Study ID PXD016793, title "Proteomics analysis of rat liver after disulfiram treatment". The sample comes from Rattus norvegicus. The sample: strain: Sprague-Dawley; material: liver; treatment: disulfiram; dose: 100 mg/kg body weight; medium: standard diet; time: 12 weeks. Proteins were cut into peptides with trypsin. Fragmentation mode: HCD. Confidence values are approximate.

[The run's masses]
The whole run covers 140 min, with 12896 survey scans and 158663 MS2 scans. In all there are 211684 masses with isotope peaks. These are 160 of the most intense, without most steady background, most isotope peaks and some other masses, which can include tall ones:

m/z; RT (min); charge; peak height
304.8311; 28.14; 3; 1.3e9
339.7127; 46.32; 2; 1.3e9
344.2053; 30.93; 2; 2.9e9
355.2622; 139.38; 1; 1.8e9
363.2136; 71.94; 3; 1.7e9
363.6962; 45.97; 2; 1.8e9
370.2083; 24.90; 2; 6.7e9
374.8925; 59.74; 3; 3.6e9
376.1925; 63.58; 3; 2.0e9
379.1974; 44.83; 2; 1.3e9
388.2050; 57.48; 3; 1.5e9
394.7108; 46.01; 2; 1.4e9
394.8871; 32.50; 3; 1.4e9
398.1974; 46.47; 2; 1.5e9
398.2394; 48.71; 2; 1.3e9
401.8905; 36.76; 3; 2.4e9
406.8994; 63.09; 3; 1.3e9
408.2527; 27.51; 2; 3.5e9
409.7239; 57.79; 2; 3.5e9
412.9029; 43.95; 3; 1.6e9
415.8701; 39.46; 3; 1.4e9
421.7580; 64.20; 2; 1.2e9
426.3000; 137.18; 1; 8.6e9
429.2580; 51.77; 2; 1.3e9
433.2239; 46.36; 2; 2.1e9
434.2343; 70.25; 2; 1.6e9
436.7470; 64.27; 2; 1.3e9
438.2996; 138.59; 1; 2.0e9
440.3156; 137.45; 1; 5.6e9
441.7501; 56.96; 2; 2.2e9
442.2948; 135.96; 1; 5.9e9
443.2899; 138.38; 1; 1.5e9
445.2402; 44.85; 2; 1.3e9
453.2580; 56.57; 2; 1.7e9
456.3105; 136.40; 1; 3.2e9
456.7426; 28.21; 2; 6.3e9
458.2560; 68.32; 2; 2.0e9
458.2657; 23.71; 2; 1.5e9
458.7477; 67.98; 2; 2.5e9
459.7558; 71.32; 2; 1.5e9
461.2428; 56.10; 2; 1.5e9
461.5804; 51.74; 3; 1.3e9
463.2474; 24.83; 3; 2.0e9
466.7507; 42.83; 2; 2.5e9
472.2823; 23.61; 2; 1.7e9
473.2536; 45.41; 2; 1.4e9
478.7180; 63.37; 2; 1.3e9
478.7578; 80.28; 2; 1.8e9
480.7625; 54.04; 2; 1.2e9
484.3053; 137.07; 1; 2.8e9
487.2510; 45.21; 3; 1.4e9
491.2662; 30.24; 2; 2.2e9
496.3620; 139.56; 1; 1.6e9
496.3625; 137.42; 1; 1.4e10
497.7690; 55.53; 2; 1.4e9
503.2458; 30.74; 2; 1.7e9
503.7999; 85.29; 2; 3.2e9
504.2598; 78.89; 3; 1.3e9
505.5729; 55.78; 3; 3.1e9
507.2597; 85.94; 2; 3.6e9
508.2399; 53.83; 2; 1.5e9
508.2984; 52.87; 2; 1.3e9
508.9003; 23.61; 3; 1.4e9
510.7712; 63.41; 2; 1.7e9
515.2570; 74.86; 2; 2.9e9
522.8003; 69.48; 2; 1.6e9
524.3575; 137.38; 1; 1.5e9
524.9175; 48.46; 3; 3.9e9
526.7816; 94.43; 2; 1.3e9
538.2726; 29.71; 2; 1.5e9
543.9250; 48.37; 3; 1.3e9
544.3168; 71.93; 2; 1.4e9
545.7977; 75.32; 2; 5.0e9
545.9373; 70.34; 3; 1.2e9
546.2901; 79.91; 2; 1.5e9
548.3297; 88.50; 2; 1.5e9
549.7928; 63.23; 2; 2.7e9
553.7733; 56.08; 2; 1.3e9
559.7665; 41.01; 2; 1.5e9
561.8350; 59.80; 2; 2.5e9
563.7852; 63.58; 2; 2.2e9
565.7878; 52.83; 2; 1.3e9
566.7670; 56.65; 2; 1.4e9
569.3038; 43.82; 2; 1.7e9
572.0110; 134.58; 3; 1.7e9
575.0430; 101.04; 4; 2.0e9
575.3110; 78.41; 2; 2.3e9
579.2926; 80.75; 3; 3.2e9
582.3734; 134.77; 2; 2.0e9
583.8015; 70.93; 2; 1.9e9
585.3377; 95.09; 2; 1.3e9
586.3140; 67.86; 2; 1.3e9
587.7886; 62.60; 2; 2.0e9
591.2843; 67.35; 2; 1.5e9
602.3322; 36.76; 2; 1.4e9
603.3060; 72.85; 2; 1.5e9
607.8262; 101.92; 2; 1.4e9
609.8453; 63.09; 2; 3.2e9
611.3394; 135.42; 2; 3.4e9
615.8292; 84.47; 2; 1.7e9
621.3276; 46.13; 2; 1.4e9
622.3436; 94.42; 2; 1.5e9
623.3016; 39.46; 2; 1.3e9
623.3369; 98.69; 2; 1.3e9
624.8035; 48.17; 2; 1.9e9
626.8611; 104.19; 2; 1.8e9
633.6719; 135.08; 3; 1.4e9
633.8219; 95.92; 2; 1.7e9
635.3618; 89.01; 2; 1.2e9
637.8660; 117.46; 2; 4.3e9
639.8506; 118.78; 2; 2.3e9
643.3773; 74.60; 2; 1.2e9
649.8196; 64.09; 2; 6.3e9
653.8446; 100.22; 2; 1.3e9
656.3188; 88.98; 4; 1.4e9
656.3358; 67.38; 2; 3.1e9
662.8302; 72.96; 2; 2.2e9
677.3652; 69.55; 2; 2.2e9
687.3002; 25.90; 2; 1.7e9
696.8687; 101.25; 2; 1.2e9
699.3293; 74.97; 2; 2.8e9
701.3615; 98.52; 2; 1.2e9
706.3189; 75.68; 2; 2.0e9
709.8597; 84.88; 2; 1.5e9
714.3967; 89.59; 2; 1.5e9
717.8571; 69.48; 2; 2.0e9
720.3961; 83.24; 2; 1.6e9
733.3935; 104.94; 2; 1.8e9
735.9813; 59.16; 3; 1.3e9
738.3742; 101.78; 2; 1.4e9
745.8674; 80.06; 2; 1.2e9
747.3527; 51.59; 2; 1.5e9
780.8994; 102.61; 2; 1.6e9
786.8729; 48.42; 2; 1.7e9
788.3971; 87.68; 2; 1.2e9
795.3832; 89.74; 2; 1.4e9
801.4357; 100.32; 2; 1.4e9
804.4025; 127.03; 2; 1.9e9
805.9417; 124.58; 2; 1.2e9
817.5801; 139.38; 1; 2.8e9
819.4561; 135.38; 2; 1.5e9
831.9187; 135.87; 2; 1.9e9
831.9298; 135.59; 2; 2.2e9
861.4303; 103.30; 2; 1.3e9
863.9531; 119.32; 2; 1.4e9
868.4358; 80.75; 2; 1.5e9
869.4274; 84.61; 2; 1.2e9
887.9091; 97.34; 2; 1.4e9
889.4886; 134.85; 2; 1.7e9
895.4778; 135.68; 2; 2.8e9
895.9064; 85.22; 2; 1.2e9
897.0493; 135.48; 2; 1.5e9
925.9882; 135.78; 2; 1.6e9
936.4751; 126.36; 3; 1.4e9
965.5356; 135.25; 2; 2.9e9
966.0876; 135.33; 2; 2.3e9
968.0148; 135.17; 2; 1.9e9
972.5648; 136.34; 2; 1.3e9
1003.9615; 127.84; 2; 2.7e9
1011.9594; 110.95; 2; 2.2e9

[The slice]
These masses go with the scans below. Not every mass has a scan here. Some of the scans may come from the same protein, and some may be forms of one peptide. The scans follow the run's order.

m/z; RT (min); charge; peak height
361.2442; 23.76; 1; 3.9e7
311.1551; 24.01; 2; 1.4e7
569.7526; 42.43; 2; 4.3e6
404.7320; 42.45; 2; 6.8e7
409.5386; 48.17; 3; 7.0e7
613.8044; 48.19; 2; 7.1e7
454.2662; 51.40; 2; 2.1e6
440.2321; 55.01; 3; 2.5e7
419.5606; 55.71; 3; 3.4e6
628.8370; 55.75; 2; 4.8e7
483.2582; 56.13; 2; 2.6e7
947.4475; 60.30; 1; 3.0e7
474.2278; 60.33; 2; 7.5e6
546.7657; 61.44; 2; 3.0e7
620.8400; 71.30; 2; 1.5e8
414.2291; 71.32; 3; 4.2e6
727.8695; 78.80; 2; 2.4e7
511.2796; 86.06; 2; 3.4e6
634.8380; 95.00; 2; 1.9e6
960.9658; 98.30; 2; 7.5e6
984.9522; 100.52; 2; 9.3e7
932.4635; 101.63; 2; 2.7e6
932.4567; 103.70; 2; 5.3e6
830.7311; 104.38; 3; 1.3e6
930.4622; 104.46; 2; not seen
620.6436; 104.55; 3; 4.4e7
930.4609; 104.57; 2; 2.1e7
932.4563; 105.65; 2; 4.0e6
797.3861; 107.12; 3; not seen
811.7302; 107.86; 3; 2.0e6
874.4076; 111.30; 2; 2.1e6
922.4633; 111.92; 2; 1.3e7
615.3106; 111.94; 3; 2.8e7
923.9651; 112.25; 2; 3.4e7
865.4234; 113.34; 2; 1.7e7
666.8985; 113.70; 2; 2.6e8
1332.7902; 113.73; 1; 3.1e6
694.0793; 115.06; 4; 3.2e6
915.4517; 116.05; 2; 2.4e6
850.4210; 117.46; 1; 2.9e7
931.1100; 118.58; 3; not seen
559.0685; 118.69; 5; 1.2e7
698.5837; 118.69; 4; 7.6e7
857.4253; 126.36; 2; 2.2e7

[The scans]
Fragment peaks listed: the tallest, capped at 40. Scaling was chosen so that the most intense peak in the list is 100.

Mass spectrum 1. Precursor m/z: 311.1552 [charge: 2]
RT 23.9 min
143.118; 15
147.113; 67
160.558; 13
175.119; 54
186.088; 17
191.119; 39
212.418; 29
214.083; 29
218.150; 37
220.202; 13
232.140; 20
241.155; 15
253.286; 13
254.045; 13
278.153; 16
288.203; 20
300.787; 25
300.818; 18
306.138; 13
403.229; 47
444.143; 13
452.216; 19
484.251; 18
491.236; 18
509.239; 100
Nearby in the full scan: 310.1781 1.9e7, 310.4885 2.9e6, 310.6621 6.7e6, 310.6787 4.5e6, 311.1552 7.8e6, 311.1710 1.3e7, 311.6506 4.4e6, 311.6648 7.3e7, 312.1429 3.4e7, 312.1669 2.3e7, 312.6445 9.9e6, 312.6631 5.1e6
Proposed peptides: unidentified

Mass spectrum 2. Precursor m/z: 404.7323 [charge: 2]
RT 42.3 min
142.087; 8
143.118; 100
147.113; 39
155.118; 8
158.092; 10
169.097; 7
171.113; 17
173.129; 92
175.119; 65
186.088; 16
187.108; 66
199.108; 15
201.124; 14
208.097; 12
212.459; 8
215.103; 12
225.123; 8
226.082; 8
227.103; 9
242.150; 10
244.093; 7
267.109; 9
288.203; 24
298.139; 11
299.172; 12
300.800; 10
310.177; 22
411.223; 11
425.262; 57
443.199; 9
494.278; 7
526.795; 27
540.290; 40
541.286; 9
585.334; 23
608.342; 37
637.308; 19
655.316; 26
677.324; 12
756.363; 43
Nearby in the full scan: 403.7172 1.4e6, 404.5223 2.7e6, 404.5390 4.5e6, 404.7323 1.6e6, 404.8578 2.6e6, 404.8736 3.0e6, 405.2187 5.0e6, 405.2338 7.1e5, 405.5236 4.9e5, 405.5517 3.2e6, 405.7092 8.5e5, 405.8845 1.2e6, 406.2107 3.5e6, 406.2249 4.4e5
Proposed peptides: unknown

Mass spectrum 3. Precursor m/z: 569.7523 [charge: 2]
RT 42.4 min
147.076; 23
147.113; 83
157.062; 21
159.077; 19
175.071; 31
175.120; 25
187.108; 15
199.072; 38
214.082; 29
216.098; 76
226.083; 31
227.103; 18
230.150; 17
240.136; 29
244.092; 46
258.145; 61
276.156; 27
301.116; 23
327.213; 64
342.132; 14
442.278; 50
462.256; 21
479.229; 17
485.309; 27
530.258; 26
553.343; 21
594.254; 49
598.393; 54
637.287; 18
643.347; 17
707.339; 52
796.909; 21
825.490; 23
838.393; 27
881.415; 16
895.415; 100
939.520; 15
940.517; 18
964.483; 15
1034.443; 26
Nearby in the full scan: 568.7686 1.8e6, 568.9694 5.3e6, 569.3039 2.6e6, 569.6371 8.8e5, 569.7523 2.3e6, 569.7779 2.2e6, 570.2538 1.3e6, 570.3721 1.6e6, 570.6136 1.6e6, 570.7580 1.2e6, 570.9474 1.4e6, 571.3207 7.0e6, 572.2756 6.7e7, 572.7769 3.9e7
Proposed peptides:
#1 NEGGTW[+31.9898]SVEK (high, 85%)
Annotation: y8 (895.415) | y1 (147.113) | a2 (216.098) | y2-H2O (258.145) | b2 (244.092) | b2-H2O (226.083) | y2 (276.156) | y7 (838.393) | b3 (301.116) | y4 (462.256)

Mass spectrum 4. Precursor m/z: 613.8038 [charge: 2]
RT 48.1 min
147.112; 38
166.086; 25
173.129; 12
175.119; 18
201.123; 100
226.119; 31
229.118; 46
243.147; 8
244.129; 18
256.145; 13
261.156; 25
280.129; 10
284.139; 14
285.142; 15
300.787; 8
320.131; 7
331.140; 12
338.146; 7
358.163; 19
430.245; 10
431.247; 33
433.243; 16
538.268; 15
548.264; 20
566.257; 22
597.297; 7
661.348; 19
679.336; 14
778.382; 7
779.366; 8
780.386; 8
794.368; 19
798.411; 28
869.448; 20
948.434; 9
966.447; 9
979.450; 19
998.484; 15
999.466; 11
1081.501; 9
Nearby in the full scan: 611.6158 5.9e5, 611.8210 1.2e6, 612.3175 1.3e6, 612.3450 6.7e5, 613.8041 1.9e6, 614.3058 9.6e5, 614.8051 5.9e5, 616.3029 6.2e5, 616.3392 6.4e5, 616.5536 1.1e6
Proposed peptides:
#1 DLEAHIDTANK (very high, 99%)
Annotation: a2 (201.123) | b2 (229.118) | y1 (147.112) | y7 (798.411) | y2 (261.156) | b5 (566.257) | y5 (548.264) | y8 (869.448) | y6 (661.348) | b3 (358.163) | b7 (794.368) | y2-NH3 (244.129) | y4 (433.243) | y9 (998.484) | b6 (679.336) | b9-H2O (948.434) | b9 (966.447) | y7-H2O (780.386) | y2-H2O (243.147) | int EAH (338.146)

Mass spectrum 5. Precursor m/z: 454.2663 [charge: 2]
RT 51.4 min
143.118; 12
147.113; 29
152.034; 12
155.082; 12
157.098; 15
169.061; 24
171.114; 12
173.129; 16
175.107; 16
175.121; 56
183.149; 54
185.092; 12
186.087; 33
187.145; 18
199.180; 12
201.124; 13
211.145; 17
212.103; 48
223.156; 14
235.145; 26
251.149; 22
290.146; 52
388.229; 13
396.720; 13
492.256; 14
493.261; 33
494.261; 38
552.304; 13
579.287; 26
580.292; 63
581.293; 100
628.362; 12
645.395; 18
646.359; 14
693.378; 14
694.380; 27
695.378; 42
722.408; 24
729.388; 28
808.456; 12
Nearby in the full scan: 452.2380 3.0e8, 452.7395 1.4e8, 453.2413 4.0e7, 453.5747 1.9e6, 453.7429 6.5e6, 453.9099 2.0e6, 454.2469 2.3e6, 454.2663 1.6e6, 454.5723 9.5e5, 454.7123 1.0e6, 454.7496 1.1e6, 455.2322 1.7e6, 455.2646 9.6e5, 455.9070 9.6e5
Proposed peptides:
#1 VYQSLAVK (high, 90%)
Annotation: y1 (147.113) | a2 (235.145) | y6 (645.395) | y6-NH3 (628.362) | y7 (808.456)

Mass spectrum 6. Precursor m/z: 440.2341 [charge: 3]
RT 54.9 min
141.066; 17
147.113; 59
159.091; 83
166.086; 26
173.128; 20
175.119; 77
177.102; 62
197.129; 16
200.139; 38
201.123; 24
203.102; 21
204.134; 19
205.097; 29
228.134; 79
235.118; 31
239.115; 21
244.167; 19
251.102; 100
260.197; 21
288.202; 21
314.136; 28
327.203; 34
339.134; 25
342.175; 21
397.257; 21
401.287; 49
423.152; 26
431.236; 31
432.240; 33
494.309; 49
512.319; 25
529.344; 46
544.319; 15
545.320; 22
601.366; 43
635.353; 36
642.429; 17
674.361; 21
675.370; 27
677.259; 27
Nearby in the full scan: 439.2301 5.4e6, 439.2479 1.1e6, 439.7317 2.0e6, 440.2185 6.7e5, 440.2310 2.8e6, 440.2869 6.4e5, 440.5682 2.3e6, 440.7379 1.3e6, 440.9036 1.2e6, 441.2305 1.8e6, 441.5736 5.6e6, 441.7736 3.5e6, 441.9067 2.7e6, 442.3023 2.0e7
Proposed peptides:
#1 HTHEGDLQLLR (very high, 99%)
Annotation: y1 (175.119) | y3 (401.287) | y4 (529.344) | b6 (677.259) | b6++ (339.134) | y4-NH3 (512.319) | b2 (239.115) | y2 (288.202) | y5 (642.429)

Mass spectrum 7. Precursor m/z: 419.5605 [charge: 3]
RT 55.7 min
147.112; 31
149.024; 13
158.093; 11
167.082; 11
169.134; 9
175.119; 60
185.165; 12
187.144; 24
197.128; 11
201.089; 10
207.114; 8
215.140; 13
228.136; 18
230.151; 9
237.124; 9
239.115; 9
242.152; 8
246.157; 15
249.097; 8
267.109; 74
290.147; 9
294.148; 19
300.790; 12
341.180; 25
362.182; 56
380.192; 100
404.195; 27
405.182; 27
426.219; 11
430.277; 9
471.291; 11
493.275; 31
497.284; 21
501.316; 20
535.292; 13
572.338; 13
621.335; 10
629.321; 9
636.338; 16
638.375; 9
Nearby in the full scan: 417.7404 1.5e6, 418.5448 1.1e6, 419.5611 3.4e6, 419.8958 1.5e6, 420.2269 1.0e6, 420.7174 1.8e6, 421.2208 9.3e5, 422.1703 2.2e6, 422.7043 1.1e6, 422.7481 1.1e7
Proposed peptides:
#1 HEIIQTLQM[+15.9949]K (very high, 99%)
Annotation: b3 (380.192) | b2 (267.109) | b3-H2O (362.182) | y1 (147.112) | b4 (493.275) | y3-NH3 (405.182) | y3-H2O (404.195) | int TL-CO (187.144) | y2 (294.148) | y5 (636.338) | y4 (535.292) | int TL (215.140) | y5-CH4SO (572.338) | int TL-H2O (197.128) | y4-CH4SO (471.291) | b5 (621.335) | y2-CH4SO (230.151) | a2 (239.115) | b2-H2O (249.097) | int IQ (242.152)

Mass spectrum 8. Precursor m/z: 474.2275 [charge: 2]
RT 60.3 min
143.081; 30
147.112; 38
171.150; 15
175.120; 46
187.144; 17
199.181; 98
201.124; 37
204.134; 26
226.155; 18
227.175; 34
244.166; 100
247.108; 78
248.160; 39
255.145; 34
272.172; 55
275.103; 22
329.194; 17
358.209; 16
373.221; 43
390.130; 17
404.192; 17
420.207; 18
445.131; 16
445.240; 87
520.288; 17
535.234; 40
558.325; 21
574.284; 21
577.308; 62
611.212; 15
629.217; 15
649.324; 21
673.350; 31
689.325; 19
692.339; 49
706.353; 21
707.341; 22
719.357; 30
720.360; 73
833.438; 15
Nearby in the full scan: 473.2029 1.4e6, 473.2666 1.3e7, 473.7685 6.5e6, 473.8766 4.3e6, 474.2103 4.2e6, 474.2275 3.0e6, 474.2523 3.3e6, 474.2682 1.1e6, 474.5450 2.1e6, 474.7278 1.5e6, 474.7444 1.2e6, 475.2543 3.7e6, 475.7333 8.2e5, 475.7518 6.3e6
Proposed peptides:
#1 [-17.0265]-QYDISNPK (very high, 99%)
Annotation: y2 (244.166) | y4 (445.240) | a2 (247.108) | y1 (147.112) | y6 (673.350) | b2 (275.103) | y5 (558.325) | y2-H2O (226.155) | b3 (390.130) | y3 (358.209)
Further peaks fit a co-eluting peptide: M[+15.9949]C[+57.0215]HPSVDGFTPR/3 at m/z 473.88, with y1 (175.120) | y2 (272.172) | y3 (373.221) | b3 (445.131) | y4 (520.288) | y5 (577.308) | b5 (629.217) | y6 (692.339)

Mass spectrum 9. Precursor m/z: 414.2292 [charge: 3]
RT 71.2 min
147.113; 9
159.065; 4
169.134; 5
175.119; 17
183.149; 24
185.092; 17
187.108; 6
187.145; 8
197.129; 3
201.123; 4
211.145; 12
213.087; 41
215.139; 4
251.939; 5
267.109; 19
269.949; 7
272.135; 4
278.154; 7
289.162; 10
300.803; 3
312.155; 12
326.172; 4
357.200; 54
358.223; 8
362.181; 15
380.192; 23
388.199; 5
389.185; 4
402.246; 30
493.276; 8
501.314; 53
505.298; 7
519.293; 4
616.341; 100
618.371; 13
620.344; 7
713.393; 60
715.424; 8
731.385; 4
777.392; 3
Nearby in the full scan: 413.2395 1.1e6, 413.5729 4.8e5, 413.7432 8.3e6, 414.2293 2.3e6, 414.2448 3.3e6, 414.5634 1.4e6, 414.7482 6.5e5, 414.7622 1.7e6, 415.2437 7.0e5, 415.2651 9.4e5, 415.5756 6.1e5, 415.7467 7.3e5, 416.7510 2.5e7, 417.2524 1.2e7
Against scan 7, this peptide measures about 15.99 Da lighter. Recurring here: that scan's b2, b3, b4 and y1. Shifted by that mass: scan 7's y2 to 278.154, y4 to 519.293, y5 to 620.344.
Proposed peptides:
#1 HEIIQTLQMK (very high, 99%)
Annotation: b3 (380.192) | b2 (267.109) | b3-H2O (362.181) | y1 (147.113) | b4 (493.276) | y5 (620.344) | y2 (278.154) | y3-H2O (388.199) | y3-NH3 (389.185) | y4 (519.293)
Further peaks fit a co-eluting peptide: LPDVLNR/2 at m/z 413.74, with y1 (175.119) | b2 (211.145) | y2 (289.162) | b3 (326.172) | y3 (402.246) | y4 (501.314) | y5 (616.341) | y6 (713.393)

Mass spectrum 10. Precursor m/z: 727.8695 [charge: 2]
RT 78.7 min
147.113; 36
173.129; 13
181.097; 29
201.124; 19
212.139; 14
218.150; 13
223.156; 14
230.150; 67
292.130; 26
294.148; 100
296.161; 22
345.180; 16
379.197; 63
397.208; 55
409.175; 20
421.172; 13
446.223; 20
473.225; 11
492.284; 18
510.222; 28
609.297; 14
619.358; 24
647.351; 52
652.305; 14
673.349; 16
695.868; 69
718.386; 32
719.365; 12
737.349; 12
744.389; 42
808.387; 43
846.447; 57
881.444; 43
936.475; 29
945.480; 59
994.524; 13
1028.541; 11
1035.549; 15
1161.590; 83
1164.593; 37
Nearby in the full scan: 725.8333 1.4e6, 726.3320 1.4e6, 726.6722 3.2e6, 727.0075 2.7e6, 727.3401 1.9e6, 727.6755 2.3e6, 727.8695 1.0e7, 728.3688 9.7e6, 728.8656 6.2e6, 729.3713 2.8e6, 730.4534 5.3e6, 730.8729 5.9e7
Proposed peptides:
#1 [-17.0265]-QIATLHAQVTDM[+15.9949]K (very high, 99%)
Annotation: y2 (294.148) | b11 (1161.590) | prec-CH4SO++ (695.868) | y2-CH4SO (230.150) | b4-H2O (379.197) | b8 (846.447) | b4 (397.208) | b6 (647.351) | y7 (808.387) | y8-CH4SO (881.444) | y7-CH4SO (744.389) | y1 (147.113) | b7 (718.386) | y4 (510.222) | a6 (619.358) | b3 (296.161) | y3 (409.175) | y4-CH4SO (446.223) | int VT (201.124) | b5-H2O (492.284) | y6-CH4SO (673.349) | y3-CH4SO (345.180) | y5 (609.297) | int VT-CO (173.129) | y6 (737.349) | y8++ (473.225)
Further peaks fit a co-eluting peptide: YQEVTNNLEFAK/2 at m/z 728.36, with y2 (218.150) | b2 (292.130) | b3 (421.172) | y8 (936.475) | y9 (1035.549) | y10 (1164.593)

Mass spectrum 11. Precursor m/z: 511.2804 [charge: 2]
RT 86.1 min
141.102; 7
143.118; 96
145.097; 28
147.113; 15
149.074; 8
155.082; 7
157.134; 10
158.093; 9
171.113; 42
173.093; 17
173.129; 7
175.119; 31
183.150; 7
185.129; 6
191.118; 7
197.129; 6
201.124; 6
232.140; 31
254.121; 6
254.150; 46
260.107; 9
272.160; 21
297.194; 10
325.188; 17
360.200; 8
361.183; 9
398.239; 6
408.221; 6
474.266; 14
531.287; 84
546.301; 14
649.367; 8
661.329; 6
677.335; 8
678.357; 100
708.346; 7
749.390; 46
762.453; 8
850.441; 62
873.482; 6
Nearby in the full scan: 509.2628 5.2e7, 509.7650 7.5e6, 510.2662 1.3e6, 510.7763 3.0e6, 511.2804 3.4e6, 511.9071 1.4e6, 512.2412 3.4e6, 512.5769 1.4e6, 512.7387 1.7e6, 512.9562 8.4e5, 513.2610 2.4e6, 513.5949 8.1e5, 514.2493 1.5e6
Proposed peptides:
#1 GITAFGLEGR with an M+1 precursor (very high, 99%)
Annotation: y6 (678.357) | a2 (143.118) | y5 (531.287) | y8 (850.441) | b3-H2O (254.150) | y7 (749.390) | b2 (171.113) | y2 (232.140) | y1 (175.119) | int TA-CO (145.097) | b3 (272.160) | b4-H2O (325.188) | int TA (173.093) | y4 (474.266) | y1-NH3 (158.093) | y3 (361.183) | int TA-H2O (155.082) | y6-NH3 (661.329)

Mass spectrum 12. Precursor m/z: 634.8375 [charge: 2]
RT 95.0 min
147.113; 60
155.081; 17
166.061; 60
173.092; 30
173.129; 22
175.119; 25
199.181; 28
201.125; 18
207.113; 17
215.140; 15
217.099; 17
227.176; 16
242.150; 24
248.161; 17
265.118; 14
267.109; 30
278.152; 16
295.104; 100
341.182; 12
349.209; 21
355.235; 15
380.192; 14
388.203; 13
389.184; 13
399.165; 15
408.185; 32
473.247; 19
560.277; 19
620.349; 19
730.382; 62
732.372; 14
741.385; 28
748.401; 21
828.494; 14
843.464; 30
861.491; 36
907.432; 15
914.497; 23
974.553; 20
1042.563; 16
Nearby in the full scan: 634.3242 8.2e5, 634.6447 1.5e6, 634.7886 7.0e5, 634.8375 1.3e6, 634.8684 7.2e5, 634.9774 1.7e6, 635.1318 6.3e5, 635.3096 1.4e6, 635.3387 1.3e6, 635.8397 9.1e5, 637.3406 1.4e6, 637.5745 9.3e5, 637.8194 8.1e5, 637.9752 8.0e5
Against scan 9, this peptide measures about 27.99 Da heavier. Shared peaks include scan 9's y1, y2 and y5. Moved by the same mass: that scan's b2 to 295.104, b3 to 408.185.
Proposed peptides:
#1 [+27.9949]-HEIIQTLQMK (high, 90%)
Annotation: b2 (295.104) | y6-H2O (730.382) | y1 (147.113) | b1 (166.061) | y7 (861.491) | b3 (408.185) | y7-H2O (843.464) | a2 (267.109) | int II-CO (199.181) | int IQ (242.150) | y6 (748.401) | y8 (974.553) | y5 (620.349) | y2 (278.152) | int II (227.176) | int TL (215.140) | int IIQ (355.235) | a3 (380.192) | b6-H2O (732.372) | y3-H2O (388.203) | y3-NH3 (389.184)

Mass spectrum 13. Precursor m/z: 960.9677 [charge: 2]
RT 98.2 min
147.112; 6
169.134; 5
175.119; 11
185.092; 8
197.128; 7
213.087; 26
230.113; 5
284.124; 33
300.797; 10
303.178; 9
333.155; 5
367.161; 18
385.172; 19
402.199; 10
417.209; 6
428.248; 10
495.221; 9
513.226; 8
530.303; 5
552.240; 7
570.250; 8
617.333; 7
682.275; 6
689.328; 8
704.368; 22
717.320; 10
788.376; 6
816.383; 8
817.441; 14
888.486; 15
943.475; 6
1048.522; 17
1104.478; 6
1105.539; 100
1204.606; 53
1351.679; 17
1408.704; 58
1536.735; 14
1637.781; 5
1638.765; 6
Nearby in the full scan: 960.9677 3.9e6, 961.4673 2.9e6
Proposed peptides:
#1 PDATQGFVGC[+57.0215]ALSSNIQR (very high, 99%)
Annotation: y10 (1105.539) | y13 (1408.704) | y11 (1204.606) | b3 (284.124) | b2 (213.087) | y6 (704.368) | b4 (385.172) | b4-H2O (367.161) | y12 (1351.679) | y9 (1048.522) | y8 (888.486) | y7 (817.441) | y14 (1536.735) | y1 (175.119) | int LSSN (402.199) | b7 (717.320) | y2 (303.178) | b5-H2O (495.221) | b5 (513.226) | b8 (816.383) | a7 (689.328) | b6 (570.250) | a2 (185.092) | y5 (617.333) | b6-H2O (552.240) | b11 (1104.478) | y15 (1637.781) | int TQ (230.113) | int QGF (333.155) | y4 (530.303)

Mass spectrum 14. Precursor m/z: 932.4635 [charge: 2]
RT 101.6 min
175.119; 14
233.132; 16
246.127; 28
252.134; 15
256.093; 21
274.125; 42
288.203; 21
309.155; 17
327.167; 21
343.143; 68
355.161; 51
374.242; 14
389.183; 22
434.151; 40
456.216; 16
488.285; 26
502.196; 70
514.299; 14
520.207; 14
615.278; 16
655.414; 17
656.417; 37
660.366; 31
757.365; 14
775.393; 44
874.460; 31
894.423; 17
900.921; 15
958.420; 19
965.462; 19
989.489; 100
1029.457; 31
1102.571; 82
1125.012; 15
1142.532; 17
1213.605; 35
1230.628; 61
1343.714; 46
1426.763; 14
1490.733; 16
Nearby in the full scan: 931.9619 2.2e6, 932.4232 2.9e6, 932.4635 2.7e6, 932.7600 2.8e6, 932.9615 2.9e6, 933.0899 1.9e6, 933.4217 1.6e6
Proposed peptides:
#1 EGSVM[+15.9949]LQIDVDTANGGLK with an M+1 precursor (very high, 99%)
Annotation: y10 (989.489) | y11 (1102.571) | b5-H2O (502.196) | y12 (1230.628) | b4-H2O (355.161) | y13 (1343.714) | y8 (775.393) | y12-NH3 (1213.605) | y9 (874.460) | y7 (660.366) | y5 (488.285) | int M[+15.9949]LQ (389.183) | b3-H2O (256.093) | b6-H2O (615.278) | y4 (374.242) | b5 (520.207)

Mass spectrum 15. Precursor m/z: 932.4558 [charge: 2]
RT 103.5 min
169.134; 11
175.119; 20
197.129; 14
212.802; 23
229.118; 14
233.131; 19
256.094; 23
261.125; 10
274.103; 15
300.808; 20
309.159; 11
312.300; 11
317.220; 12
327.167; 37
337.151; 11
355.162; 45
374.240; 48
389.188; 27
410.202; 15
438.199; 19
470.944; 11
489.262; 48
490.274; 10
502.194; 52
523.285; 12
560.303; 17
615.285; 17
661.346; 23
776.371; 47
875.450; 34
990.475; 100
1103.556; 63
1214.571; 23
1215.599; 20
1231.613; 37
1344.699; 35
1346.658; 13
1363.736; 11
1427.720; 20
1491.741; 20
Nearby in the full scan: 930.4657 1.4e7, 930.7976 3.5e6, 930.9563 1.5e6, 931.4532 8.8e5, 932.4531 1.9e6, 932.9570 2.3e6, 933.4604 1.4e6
Proposed peptides:
#1 EGSVM[+15.9949]LQIDVDTAN[+0.9840]GGLK (very high, 99%)
Annotation: y10 (990.475) | y11 (1103.556) | b5-H2O (502.194) | y4 (374.240) | y5 (489.262) | y8 (776.371) | b4-H2O (355.162) | y12 (1231.613) | y13 (1344.699) | y9 (875.450) | int M[+15.9949]LQ (389.188) | y7 (661.346) | b3-H2O (256.094) | y14 (1491.741) | int M[+15.9949]L-CO (233.131) | y6 (560.303) | b6-H2O (615.285) | b3 (274.103) | int ID (229.118) | y3 (317.220) | int M[+15.9949]L (261.125)

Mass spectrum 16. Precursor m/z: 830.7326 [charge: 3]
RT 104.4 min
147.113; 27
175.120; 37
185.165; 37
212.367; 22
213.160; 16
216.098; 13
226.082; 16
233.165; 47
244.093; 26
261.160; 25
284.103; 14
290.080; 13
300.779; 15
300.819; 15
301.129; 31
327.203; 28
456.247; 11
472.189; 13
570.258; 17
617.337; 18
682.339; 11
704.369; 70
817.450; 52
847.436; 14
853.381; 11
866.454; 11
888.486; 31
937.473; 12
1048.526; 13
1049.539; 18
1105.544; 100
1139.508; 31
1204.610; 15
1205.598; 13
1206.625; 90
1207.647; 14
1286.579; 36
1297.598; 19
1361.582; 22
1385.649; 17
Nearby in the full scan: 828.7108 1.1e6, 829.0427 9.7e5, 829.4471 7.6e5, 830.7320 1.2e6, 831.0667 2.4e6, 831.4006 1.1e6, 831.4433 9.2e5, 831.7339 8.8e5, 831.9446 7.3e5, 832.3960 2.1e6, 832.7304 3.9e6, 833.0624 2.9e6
Compared with scan 13, the neutral mass is about 569.26 Da heavier. The peaks in common include that scan's y1, y5, y6, y7, y8, y9, y10 and y11. Shifted by that mass: scan 13's b3 to 853.381 (b7 here), b6 to 1139.508 (b10 here), b7 to 1286.579 (b11 here), b8 to 1385.649 (b12 here).
Proposed peptides:
#1 FLH[+57.0215]DPDATQGFVGC[+57.0215]ALSSNIQR (moderate, 65%)
Annotation: y10 (1105.544) | y6 (704.369) | y7 (817.450) | a2 (233.165) | y1 (175.120) | b11 (1286.579) | y8 (888.486) | b10 (1139.508) | b2 (261.160) | y5 (617.337) | b4 (570.258) | b12 (1385.649) | y11 (1204.610) | y9 (1048.526) | b7 (853.381)

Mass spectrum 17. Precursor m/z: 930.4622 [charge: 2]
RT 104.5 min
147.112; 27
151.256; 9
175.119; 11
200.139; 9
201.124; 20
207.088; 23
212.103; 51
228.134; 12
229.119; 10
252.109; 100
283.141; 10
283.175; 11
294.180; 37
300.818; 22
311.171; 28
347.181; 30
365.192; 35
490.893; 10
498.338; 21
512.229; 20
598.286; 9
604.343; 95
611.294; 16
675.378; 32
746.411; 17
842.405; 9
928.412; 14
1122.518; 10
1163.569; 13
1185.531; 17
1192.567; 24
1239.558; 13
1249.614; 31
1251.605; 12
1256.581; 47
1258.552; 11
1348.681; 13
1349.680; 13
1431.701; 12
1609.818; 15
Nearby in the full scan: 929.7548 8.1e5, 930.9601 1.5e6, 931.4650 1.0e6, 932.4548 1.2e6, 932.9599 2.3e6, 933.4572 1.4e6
Proposed peptides:
#1 HNIM[+15.9949]VSTEWAAPNVFK (very high, 99%)
Annotation: b2 (252.109) | y5 (604.343) | int PN (212.103) | b11 (1256.581) | y2 (294.180) | b3 (365.192) | y6 (675.378) | y11 (1249.614) | b3-H2O (347.181) | int PNV (311.171) | y1 (147.112) | b11-CH4SO (1192.567) | b4 (512.229) | b10 (1185.531) | y7 (746.411) | b5 (611.294) | b8 (928.412) | y12 M+1 (1349.680) | y12 (1348.681) | int NI (228.134) | int APN (283.141) | int NI-CO (200.139)

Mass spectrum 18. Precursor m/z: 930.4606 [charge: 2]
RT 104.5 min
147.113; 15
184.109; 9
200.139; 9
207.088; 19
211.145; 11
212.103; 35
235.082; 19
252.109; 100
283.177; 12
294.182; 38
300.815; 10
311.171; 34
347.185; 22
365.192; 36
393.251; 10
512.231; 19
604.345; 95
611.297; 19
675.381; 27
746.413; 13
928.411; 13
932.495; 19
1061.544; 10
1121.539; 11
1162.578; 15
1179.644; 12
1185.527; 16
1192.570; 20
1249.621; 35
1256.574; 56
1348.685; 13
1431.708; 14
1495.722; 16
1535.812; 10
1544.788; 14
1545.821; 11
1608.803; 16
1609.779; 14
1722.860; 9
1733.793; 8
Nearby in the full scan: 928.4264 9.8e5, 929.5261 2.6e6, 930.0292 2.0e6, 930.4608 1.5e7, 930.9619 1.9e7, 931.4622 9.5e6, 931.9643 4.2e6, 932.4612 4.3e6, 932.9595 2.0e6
Same precursor as scan 17 and at about the same time. Recurring here: scan 17's b11, y1, y2, y5, y6, y7, y11 and y12.
Proposed peptides:
#1 HNIM[+15.9949]VSTEWAAPNVFK (very high, 99%)
Annotation: b2 (252.109) | y5 (604.345) | b11 (1256.574) | y2 (294.182) | b3 (365.192) | y11 (1249.621) | int PN (212.103) | int PNV (311.171) | y6 (675.381) | b3-H2O (347.185) | b11-CH4SO (1192.570) | b5 (611.297) | b4 (512.231) | b2-NH3 (235.082) | y8 (932.495) | y13 (1495.722) | y14 (1608.803) | b10 (1185.527) | y10 (1162.578) | y1 (147.113) | y7 (746.413) | y12 (1348.685) | b8 (928.411) | b10-CH4SO (1121.539) | y3 (393.251) | y9 (1061.544) | y15 (1722.860) | int PN-CO (184.109)

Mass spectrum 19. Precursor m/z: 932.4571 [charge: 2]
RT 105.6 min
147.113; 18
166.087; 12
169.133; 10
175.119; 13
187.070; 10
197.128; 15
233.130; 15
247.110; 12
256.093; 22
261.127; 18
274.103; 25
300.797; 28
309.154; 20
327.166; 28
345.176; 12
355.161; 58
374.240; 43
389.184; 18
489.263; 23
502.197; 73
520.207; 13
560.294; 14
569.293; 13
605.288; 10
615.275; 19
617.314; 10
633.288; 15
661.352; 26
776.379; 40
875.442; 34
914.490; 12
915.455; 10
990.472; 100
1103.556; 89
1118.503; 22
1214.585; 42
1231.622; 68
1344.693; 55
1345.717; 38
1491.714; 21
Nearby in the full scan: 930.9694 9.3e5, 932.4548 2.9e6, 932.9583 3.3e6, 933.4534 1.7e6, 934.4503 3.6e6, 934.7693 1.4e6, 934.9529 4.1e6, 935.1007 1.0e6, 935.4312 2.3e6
Same precursor as scan 15, but 2 min later. Recurring here: scan 15's y7, y8, y9, y10, y11, y12, y13 and y14.
Proposed peptides:
#1 EGSVM[+15.9949]LQIDVDTAN[+0.9840]GGLK (very high, 99%)
Annotation: y10 (990.472) | y11 (1103.556) | b5-H2O (502.197) | y12 (1231.622) | b4-H2O (355.161) | y13 (1344.693) | y4 (374.240) | y12-NH3 (1214.585) | y8 (776.379) | y9 (875.442) | y7 (661.352) | b3 (274.103) | y5 (489.263) | b3-H2O (256.093) | y14 (1491.714) | b6-H2O (615.275) | int M[+15.9949]LQ (389.184) | y1 (147.113) | int M[+15.9949]L (261.127) | int M[+15.9949]L-CO (233.130) | b6 (633.288) | y6 (560.294) | b6-CH4SO (569.293) | b5 (520.207) | int VM[+15.9949] (247.110) | b2 (187.070)

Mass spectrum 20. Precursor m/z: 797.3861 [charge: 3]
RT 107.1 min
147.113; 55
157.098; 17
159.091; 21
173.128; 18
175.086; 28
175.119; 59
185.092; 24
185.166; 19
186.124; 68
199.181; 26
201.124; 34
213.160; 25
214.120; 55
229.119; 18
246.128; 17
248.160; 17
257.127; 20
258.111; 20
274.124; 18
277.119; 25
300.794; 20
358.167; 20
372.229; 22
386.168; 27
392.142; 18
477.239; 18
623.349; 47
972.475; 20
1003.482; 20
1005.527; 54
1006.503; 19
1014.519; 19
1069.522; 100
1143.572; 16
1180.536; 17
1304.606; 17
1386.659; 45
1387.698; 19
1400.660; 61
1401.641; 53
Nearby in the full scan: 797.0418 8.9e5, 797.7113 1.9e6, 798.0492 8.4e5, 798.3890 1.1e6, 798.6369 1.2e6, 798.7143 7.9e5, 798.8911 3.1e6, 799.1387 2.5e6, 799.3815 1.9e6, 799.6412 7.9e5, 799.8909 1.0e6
Proposed peptides: unknown

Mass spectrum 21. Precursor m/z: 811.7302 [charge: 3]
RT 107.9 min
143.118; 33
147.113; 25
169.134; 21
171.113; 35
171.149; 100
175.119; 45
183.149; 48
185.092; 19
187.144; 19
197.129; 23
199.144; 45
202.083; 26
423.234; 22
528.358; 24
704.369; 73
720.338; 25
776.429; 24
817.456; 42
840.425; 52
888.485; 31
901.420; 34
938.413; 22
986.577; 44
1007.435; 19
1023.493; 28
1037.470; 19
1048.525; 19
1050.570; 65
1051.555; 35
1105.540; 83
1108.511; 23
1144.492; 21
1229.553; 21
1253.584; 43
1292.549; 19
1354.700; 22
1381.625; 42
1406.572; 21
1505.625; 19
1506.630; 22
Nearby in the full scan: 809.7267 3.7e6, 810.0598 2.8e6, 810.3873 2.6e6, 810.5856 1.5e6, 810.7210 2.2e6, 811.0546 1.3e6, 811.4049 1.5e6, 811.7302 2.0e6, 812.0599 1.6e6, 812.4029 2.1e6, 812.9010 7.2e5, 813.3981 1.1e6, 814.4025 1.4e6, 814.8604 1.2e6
Relative to scan 13, this peptide measures about 512.25 Da heavier. Recurring here: scan 13's y1, y6, y7, y8, y9 and y10. Shifted by that mass: that scan's b7 to 1229.553 (b11 here).
Proposed peptides:
#1 FLHDPDATQGFVGC[+57.0215]ALSSNIQR (high, 90%)
Annotation: y10 (1105.540) | y6 (704.369) | y1 (175.119) | y7 (817.456) | y8 (888.485) | b11 (1229.553) | y9 (1048.525)

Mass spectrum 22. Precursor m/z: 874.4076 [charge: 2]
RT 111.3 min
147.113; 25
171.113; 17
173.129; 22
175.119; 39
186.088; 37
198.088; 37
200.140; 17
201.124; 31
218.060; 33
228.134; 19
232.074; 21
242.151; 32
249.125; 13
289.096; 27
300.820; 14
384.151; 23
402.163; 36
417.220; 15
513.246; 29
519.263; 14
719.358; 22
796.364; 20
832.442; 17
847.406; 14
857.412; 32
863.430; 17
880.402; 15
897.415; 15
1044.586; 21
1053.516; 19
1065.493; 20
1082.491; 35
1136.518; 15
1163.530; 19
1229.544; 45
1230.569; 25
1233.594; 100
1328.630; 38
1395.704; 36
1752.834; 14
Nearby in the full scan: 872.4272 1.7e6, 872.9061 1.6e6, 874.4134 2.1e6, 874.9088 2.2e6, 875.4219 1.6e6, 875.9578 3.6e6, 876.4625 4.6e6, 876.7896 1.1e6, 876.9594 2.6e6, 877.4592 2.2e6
Proposed peptides:
#1 FLHDPDATQGFVGC[+57.0215]AL (high, 90%)
Annotation: b12 (1328.630) | b10 (1082.491) | b4 (513.246) | b7 (796.364) | b8 (897.415) | y5 (519.263)

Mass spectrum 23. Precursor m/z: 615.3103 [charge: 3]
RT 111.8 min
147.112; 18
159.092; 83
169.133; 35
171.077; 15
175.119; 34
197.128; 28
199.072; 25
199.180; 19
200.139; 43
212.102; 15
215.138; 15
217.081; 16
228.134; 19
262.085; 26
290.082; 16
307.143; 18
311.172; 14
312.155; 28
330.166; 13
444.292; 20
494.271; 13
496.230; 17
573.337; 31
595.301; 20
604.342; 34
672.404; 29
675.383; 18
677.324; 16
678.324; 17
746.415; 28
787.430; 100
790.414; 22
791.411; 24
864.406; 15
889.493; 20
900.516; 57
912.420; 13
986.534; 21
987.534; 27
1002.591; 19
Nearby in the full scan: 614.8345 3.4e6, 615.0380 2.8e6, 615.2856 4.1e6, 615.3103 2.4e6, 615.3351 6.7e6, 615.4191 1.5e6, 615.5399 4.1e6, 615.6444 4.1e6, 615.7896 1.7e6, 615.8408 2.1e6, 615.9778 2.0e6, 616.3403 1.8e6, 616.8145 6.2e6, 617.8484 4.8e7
Relative to scan 18, this peptide measures about 16.00 Da lighter. Recurring here: that scan's y1, y5, y6 and y7. Shifted by that mass: that scan's b4 to 496.230, b5 to 595.301, b8 to 912.420.
Proposed peptides:
#1 HNIMVSTEWAAPNVFK (very high, 99%)
Annotation: imm W (159.092) | y5 (604.342) | y7 (746.415) | y3++ (197.128) | b5 (595.301) | y1 (147.112) | y6 (675.383) | b4 (496.230) | int PNV (311.172) | b8 (912.420)

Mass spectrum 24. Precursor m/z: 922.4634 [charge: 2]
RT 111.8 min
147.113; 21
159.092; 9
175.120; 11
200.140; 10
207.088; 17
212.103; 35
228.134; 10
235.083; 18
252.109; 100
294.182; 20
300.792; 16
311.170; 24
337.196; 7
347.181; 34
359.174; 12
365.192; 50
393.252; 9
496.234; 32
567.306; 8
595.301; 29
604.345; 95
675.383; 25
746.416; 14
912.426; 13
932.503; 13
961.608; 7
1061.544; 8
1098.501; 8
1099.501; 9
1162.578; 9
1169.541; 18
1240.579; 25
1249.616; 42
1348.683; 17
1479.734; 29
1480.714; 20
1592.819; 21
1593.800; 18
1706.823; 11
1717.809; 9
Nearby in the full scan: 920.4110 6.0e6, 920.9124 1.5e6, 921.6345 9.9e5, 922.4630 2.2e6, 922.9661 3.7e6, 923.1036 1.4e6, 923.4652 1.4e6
The same neutral mass as scan 23, at another charge and at about the same time. Recurring here: scan 23's b4, b5, b8, y1, y5, y6 and y7.
Proposed peptides:
#1 HNIMVSTEWAAPNVFK (very high, 99%)
Annotation: b2 (252.109) | y5 (604.345) | b3 (365.192) | y11 (1249.616) | int PN (212.103) | b3-H2O (347.181) | b4 (496.234) | y13 (1479.734) | b5 (595.301) | b11 (1240.579) | y6 (675.383) | int PNV (311.170) | y1 (147.113) | y14 (1592.819) | y2 (294.182) | b10 (1169.541) | b2-NH3 (235.083) | y12 (1348.683) | y7 (746.416) | b8 (912.426) | y8 (932.503) | int NIM (359.174) | int NI (228.134) | int NI-CO (200.140) | y10 (1162.578) | imm W (159.092) | y3 (393.252) | b9 M+1 (1099.501) | y9 (1061.544) | a5 (567.306) | b9 (1098.501) | a3 (337.196)

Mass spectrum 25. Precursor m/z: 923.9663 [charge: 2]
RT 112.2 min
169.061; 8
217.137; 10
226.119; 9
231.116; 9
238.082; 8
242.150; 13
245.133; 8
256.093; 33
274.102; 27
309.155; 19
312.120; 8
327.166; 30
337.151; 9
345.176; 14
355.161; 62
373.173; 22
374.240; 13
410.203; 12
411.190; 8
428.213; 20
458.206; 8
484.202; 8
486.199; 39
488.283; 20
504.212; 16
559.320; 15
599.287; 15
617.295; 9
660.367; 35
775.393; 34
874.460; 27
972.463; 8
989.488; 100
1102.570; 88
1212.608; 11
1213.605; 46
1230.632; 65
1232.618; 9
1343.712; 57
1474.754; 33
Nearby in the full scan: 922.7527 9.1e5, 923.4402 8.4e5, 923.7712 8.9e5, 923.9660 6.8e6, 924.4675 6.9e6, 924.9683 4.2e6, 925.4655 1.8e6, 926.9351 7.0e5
Against scan 15, this peptide measures about 16.98 Da lighter. The peaks in common include that scan's b3 and y4. Shifted by that mass: that scan's y14 to 1474.754.
Proposed peptides:
#1 EGSVMLQIDVDTANGGLK (very high, 99%)
Annotation: y10 (989.488) | y11 (1102.570) | y12 (1230.632) | b4-H2O (355.161) | y13 (1343.712) | y12-NH3 (1213.605) | b5-H2O (486.199) | y7 (660.367) | y8 (775.393) | b3-H2O (256.093) | y14 (1474.754) | y9 (874.460) | b3 (274.102) | b4 (373.173) | y5 (488.283) | b5 (504.212) | b6-H2O (599.287) | y6 (559.320) | a4 (345.176) | int LQ (242.150) | y4 (374.240) | int ML-CO (217.137) | b6 (617.295) | int VM (231.116) | int ML (245.133) | y10-NH3 (972.463) | b2-H2O (169.061)

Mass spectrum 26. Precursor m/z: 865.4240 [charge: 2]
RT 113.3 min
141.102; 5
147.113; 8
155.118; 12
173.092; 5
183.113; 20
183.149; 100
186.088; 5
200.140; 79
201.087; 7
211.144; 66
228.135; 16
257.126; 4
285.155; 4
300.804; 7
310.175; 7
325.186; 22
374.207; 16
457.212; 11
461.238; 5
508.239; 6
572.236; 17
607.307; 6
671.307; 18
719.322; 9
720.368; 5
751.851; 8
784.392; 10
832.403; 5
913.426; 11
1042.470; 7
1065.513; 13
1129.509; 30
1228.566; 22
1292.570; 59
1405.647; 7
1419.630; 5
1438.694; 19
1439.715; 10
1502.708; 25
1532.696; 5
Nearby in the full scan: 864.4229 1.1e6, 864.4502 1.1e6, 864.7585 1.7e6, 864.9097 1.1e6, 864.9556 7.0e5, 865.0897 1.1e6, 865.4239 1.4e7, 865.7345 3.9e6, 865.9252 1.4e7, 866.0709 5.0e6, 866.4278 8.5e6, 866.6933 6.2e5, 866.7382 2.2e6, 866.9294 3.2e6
Proposed peptides:
#1 NLPIYSEEIVDM[+15.9949]YK (very high, 99%)
Annotation: int LP-CO (183.149) | a2 (200.140) | int LP (211.144) | y10 (1292.570) | y9 (1129.509) | y12 (1502.708) | y10-CH4SO (1228.566) | b3 (325.186) | y5 (671.307) | y4 (572.236) | b2 (228.135) | int PIY (374.207) | y9-CH4SO (1065.513) | y7 (913.426) | y3 (457.212) | y6 (784.392) | int PIYSEE (719.322) | y1 (147.113) | y12++ (751.851) | y11 (1405.647) | y2 (310.175) | y8 (1042.470) | y4-CH4SO (508.239) | y5-CH4SO (607.307) | int PIYS (461.238)

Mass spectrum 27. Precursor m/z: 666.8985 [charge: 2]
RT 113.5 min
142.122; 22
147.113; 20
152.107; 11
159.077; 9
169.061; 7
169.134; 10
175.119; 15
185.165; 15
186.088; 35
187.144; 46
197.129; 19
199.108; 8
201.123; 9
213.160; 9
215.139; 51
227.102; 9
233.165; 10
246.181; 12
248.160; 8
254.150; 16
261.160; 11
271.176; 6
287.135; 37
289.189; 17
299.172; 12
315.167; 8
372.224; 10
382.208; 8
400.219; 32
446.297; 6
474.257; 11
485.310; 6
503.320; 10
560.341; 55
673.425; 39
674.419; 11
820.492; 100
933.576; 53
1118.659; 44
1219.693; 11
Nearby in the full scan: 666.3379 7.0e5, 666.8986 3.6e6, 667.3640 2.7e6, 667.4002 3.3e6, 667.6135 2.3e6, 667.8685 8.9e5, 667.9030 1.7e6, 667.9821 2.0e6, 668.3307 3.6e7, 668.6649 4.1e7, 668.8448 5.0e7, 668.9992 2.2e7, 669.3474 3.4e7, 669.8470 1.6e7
Proposed peptides:
#1 LTGQIFLGGSIVK (very high, 99%)
Annotation: y8 (820.492) | y6 (560.341) | y9 (933.576) | b2 (215.139) | a2 (187.144) | y11 (1118.659) | y7 (673.425) | int TGQ (287.135) | int GQ (186.088) | b4 (400.219) | y1 (147.113) | b2-H2O (197.129) | b3-H2O (254.150) | int IV-CO (185.165) | int GQI (299.172) | y2 (246.181) | y12 (1219.693) | int IF (261.160) | int IF-CO (233.165) | a4 (372.224) | y5 (503.320) | int TG (159.077) | int SI (201.123) | int IV (213.160) | int LGGS (315.167) | b4-H2O (382.208) | y5-H2O (485.310) | y4 (446.297)

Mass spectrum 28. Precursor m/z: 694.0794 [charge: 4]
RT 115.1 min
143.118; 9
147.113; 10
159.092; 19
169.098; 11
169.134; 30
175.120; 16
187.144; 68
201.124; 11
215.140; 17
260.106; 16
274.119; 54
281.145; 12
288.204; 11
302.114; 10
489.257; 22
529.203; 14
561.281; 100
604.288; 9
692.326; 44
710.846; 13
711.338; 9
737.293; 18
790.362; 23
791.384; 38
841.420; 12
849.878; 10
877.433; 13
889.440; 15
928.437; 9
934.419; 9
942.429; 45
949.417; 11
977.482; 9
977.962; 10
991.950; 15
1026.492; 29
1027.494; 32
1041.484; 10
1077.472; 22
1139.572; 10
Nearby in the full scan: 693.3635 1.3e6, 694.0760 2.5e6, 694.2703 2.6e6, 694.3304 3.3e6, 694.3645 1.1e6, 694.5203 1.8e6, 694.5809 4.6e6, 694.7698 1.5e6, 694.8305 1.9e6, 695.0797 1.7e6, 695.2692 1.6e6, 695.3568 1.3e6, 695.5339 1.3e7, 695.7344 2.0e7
Proposed peptides:
#1 D[-18.0106]GFNPAHVEAGLYGSHIHVWDWQR (moderate, 80%)
Annotation: y8-H2O++ (561.281) | a3 (274.119) | y7 M+1 (1027.494) | y7 (1026.492) | y5 (790.362) | y3 (489.257) | b11 (1077.472) | imm W (159.092) | y1 (175.120) | y6 (889.440) | y14++ (877.433) | y11++ (710.846) | int PA (169.098) | b9 (949.417) | y8 (1139.572) | b3 (302.114) | y16++ (977.482) | y4 (604.288)

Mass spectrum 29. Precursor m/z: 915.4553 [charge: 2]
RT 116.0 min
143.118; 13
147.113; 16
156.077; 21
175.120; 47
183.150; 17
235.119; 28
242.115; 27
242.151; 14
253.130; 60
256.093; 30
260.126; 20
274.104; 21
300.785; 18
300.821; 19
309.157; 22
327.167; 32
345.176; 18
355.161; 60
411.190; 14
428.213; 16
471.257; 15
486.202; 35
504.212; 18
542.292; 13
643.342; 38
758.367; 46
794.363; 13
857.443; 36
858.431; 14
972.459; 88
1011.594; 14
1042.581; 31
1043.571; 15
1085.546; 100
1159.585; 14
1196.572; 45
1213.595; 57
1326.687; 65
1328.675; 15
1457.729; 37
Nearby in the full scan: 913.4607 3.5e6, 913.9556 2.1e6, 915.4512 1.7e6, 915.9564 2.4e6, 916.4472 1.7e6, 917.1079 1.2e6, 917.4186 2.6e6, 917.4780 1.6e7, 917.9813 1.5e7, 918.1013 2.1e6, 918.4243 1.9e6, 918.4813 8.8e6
Against scan 25, the neutral mass is about 17.02 Da lighter. The peaks in common include scan 25's b3 and b5. Moved by the same mass: scan 25's y5 to 471.257, y6 to 542.292, y7 to 643.342, y8 to 758.367, y9 to 857.443.
Proposed peptides:
#1 EGSVMLQIDVDTAN[-17.0265]GGLK (moderate, 70%)
Annotation: y11 (1085.546) | y10 (972.459) | y13 (1326.687) | b4-H2O (355.161) | y12 (1213.595) | y8 (758.367) | y12-NH3 (1196.572) | y7 (643.342) | y14 (1457.729) | y9 (857.443) | b5-H2O (486.202) | b3-H2O (256.093) | b3 (274.104) | b5 (504.212) | y1 (147.113) | y5 (471.257) | int LQ (242.151) | b8 (858.431) | y6 (542.292)

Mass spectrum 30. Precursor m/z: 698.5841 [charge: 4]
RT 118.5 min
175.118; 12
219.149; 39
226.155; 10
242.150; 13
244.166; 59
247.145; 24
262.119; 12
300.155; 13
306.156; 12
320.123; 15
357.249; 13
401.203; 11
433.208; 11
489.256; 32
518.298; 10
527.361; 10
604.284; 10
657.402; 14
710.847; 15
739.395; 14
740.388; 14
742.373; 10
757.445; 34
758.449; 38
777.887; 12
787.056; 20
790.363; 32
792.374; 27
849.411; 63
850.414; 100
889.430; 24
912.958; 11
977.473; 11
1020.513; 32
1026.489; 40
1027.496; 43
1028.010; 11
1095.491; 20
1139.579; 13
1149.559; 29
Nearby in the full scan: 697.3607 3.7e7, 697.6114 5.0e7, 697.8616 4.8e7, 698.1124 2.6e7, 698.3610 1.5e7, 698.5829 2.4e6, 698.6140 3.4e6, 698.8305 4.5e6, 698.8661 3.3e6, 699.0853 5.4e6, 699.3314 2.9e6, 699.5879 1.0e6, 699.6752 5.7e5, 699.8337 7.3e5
Proposed peptides:
#1 DGFNPAHVEAGLYGSHIHVWDWQR (very high, 99%)
Annotation: y7 M+1 (1027.496) | y7 (1026.489) | y3 (489.256) | y5 (790.363) | y12++ (792.374) | y6 (889.430) | b11 (1095.491) | y11++ (710.847) | b3 (320.123) | int VEA (300.155) | int AGL (242.150) | y8 (1139.579) | y1 (175.118) | int PAH (306.156) | y16++ (977.473) | y15++ (912.958) | y4 (604.284)

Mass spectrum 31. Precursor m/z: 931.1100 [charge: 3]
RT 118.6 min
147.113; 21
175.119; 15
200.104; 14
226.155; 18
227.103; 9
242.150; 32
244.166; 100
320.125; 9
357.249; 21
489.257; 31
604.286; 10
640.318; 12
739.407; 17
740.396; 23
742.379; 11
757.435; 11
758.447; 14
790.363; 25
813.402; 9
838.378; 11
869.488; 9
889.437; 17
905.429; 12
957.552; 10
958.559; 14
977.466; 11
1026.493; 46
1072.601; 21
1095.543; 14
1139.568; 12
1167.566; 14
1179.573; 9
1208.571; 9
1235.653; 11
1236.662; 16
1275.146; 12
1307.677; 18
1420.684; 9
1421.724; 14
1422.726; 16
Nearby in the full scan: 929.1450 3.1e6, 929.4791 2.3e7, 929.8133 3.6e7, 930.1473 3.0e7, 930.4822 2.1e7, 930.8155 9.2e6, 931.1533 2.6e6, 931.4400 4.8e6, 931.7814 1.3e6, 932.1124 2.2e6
The same neutral mass as scan 30, at another charge and at about the same time. Recurring here: scan 30's y1, y3, y4, y5, y6, y7, y8 and y16++.
Proposed peptides:
#1 DGFNPAHVEAGLYGSHIHVWDWQR (very high, 99%)
Annotation: y7 (1026.493) | int AGL (242.150) | y3 (489.257) | y5 (790.363) | y6 (889.437) | y1 (175.119) | y18++ (1095.543) | y8 (1139.568) | y16++ (977.466) | b8 (838.378) | y4 (604.286) | b12 (1208.571) | y11 (1420.684) | y20++ (1179.573) | b3 (320.125)

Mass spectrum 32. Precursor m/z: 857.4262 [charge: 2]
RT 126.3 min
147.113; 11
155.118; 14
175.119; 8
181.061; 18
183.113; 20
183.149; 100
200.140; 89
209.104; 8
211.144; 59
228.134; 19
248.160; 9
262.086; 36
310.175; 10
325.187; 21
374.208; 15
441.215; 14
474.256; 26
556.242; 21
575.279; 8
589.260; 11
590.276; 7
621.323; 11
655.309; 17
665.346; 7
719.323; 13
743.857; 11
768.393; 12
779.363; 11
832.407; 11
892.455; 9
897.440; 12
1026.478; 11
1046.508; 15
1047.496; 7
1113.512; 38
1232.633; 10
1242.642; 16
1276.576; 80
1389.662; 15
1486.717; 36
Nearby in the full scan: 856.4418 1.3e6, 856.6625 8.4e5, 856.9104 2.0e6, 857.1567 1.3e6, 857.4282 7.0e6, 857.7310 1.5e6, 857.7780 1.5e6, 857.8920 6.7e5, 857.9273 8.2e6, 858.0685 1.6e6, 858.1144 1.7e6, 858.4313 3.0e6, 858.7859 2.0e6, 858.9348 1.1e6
Compared with scan 26, the neutral mass is about 16.00 Da lighter. Shared peaks include that scan's b2, b3, y1 and y2. Shifted by that mass: that scan's y3 to 441.215, y4 to 556.242, y5 to 655.309, y6 to 768.393, y7 to 897.440.
Proposed peptides:
#1 NLPIYSEEIVDMYK (very high, 99%)
Annotation: int LP-CO (183.149) | a2 (200.140) | y10 (1276.576) | int LP (211.144) | y9 (1113.512) | y12 (1486.717) | b3 (325.187) | y4 (556.242) | b2 (228.134) | y5 (655.309) | int PIY (374.208) | y11 (1389.662) | y3 (441.215) | int PIYSEE (719.323) | y7 (897.440) | y6 (768.393) | y1 (147.113) | y12++ (743.857) | y8 (1026.478) | y2 (310.175)

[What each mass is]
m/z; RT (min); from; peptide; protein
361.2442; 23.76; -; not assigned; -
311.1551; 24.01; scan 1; not assigned; -
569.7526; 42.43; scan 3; NEGGTW[+31.9898]SVEK; Selenbp1
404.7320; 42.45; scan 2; not assigned; -
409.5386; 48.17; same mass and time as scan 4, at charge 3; DLEAHIDTANK; Myh9
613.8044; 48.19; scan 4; DLEAHIDTANK; Myh9
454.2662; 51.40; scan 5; VYQSLAVK; Tap1
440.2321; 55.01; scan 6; HTHEGDLQLLR; Gzma
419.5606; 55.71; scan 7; HEIIQTLQM[+15.9949]K; Selenbp1
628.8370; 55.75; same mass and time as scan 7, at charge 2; HEIIQTLQM[+15.9949]K; Selenbp1
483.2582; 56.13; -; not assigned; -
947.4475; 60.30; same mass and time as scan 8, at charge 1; [-17.0265]-QYDISNPK; Selenbp1
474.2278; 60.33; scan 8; [-17.0265]-QYDISNPK; Selenbp1
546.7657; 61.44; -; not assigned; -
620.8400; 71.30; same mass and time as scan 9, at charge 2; HEIIQTLQMK; Selenbp1
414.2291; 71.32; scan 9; HEIIQTLQMK; Selenbp1
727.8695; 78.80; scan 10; [-17.0265]-QIATLHAQVTDM[+15.9949]K; Myh9
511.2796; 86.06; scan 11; GITAFGLEGR with an M+1 precursor; Gzma
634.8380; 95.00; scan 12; [+27.9949]-HEIIQTLQMK; Selenbp1
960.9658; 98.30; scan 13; PDATQGFVGC[+57.0215]ALSSNIQR; Selenbp1
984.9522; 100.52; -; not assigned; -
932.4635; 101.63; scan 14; EGSVM[+15.9949]LQIDVDTANGGLK with an M+1 precursor; Selenbp1
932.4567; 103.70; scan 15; EGSVM[+15.9949]LQIDVDTAN[+0.9840]GGLK; Selenbp1
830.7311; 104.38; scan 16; FLH[+57.0215]DPDATQGFVGC[+57.0215]ALSSNIQR (uncertain); Selenbp1, if the peptide is right
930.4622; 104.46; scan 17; HNIM[+15.9949]VSTEWAAPNVFK; Selenbp1
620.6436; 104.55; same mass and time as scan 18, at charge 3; HNIM[+15.9949]VSTEWAAPNVFK; Selenbp1
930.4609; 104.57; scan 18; HNIM[+15.9949]VSTEWAAPNVFK; Selenbp1
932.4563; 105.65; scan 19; EGSVM[+15.9949]LQIDVDTAN[+0.9840]GGLK; Selenbp1
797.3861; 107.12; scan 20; not assigned; -
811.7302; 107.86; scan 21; FLHDPDATQGFVGC[+57.0215]ALSSNIQR; Selenbp1
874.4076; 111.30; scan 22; FLHDPDATQGFVGC[+57.0215]AL; Selenbp1
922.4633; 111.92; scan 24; HNIMVSTEWAAPNVFK; Selenbp1
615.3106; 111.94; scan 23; HNIMVSTEWAAPNVFK; Selenbp1
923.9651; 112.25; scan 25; EGSVMLQIDVDTANGGLK; Selenbp1
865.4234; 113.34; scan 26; NLPIYSEEIVDM[+15.9949]YK; Myh9
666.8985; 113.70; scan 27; LTGQIFLGGSIVK; Selenbp1
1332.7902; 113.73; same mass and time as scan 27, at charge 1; LTGQIFLGGSIVK; Selenbp1
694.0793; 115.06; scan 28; D[-18.0106]GFNPAHVEAGLYGSHIHVWDWQR (uncertain); Selenbp1, if the peptide is right
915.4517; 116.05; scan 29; EGSVMLQIDVDTAN[-17.0265]GGLK (uncertain); Selenbp1, if the peptide is right
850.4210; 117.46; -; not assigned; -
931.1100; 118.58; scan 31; DGFNPAHVEAGLYGSHIHVWDWQR; Selenbp1
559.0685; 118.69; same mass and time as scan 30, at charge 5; DGFNPAHVEAGLYGSHIHVWDWQR; Selenbp1
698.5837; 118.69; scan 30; DGFNPAHVEAGLYGSHIHVWDWQR; Selenbp1
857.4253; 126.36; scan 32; NLPIYSEEIVDMYK; Myh9

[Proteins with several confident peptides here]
- Scans 3, 7, 8, 9, 12, 13, 14, 15, 17, 18, 19, 21, 22, 23, 24, 25, 27, 30 and 31: 10 peptides of Methanethiol oxidase (Selenbp1, Q8VIF7). These scans cover residues 196-245, 255-276, 280-289, 334-341, 345-357 and 420-437 of its 472 residues. Scans 16, 28 and 29 may belong here too.
- Scans 4, 10, 26 and 32: 3 peptides of Myosin-9 (Myh9, Q62812). These scans cover residues 126-139, 1359-1371 and 1622-1632 of its 1961 residues.
- Scans 6 and 11: 2 peptides of Granzyme A (Gzma, Q8CJF4). These scans cover residues 108-118 and 223-232 of its 261 residues.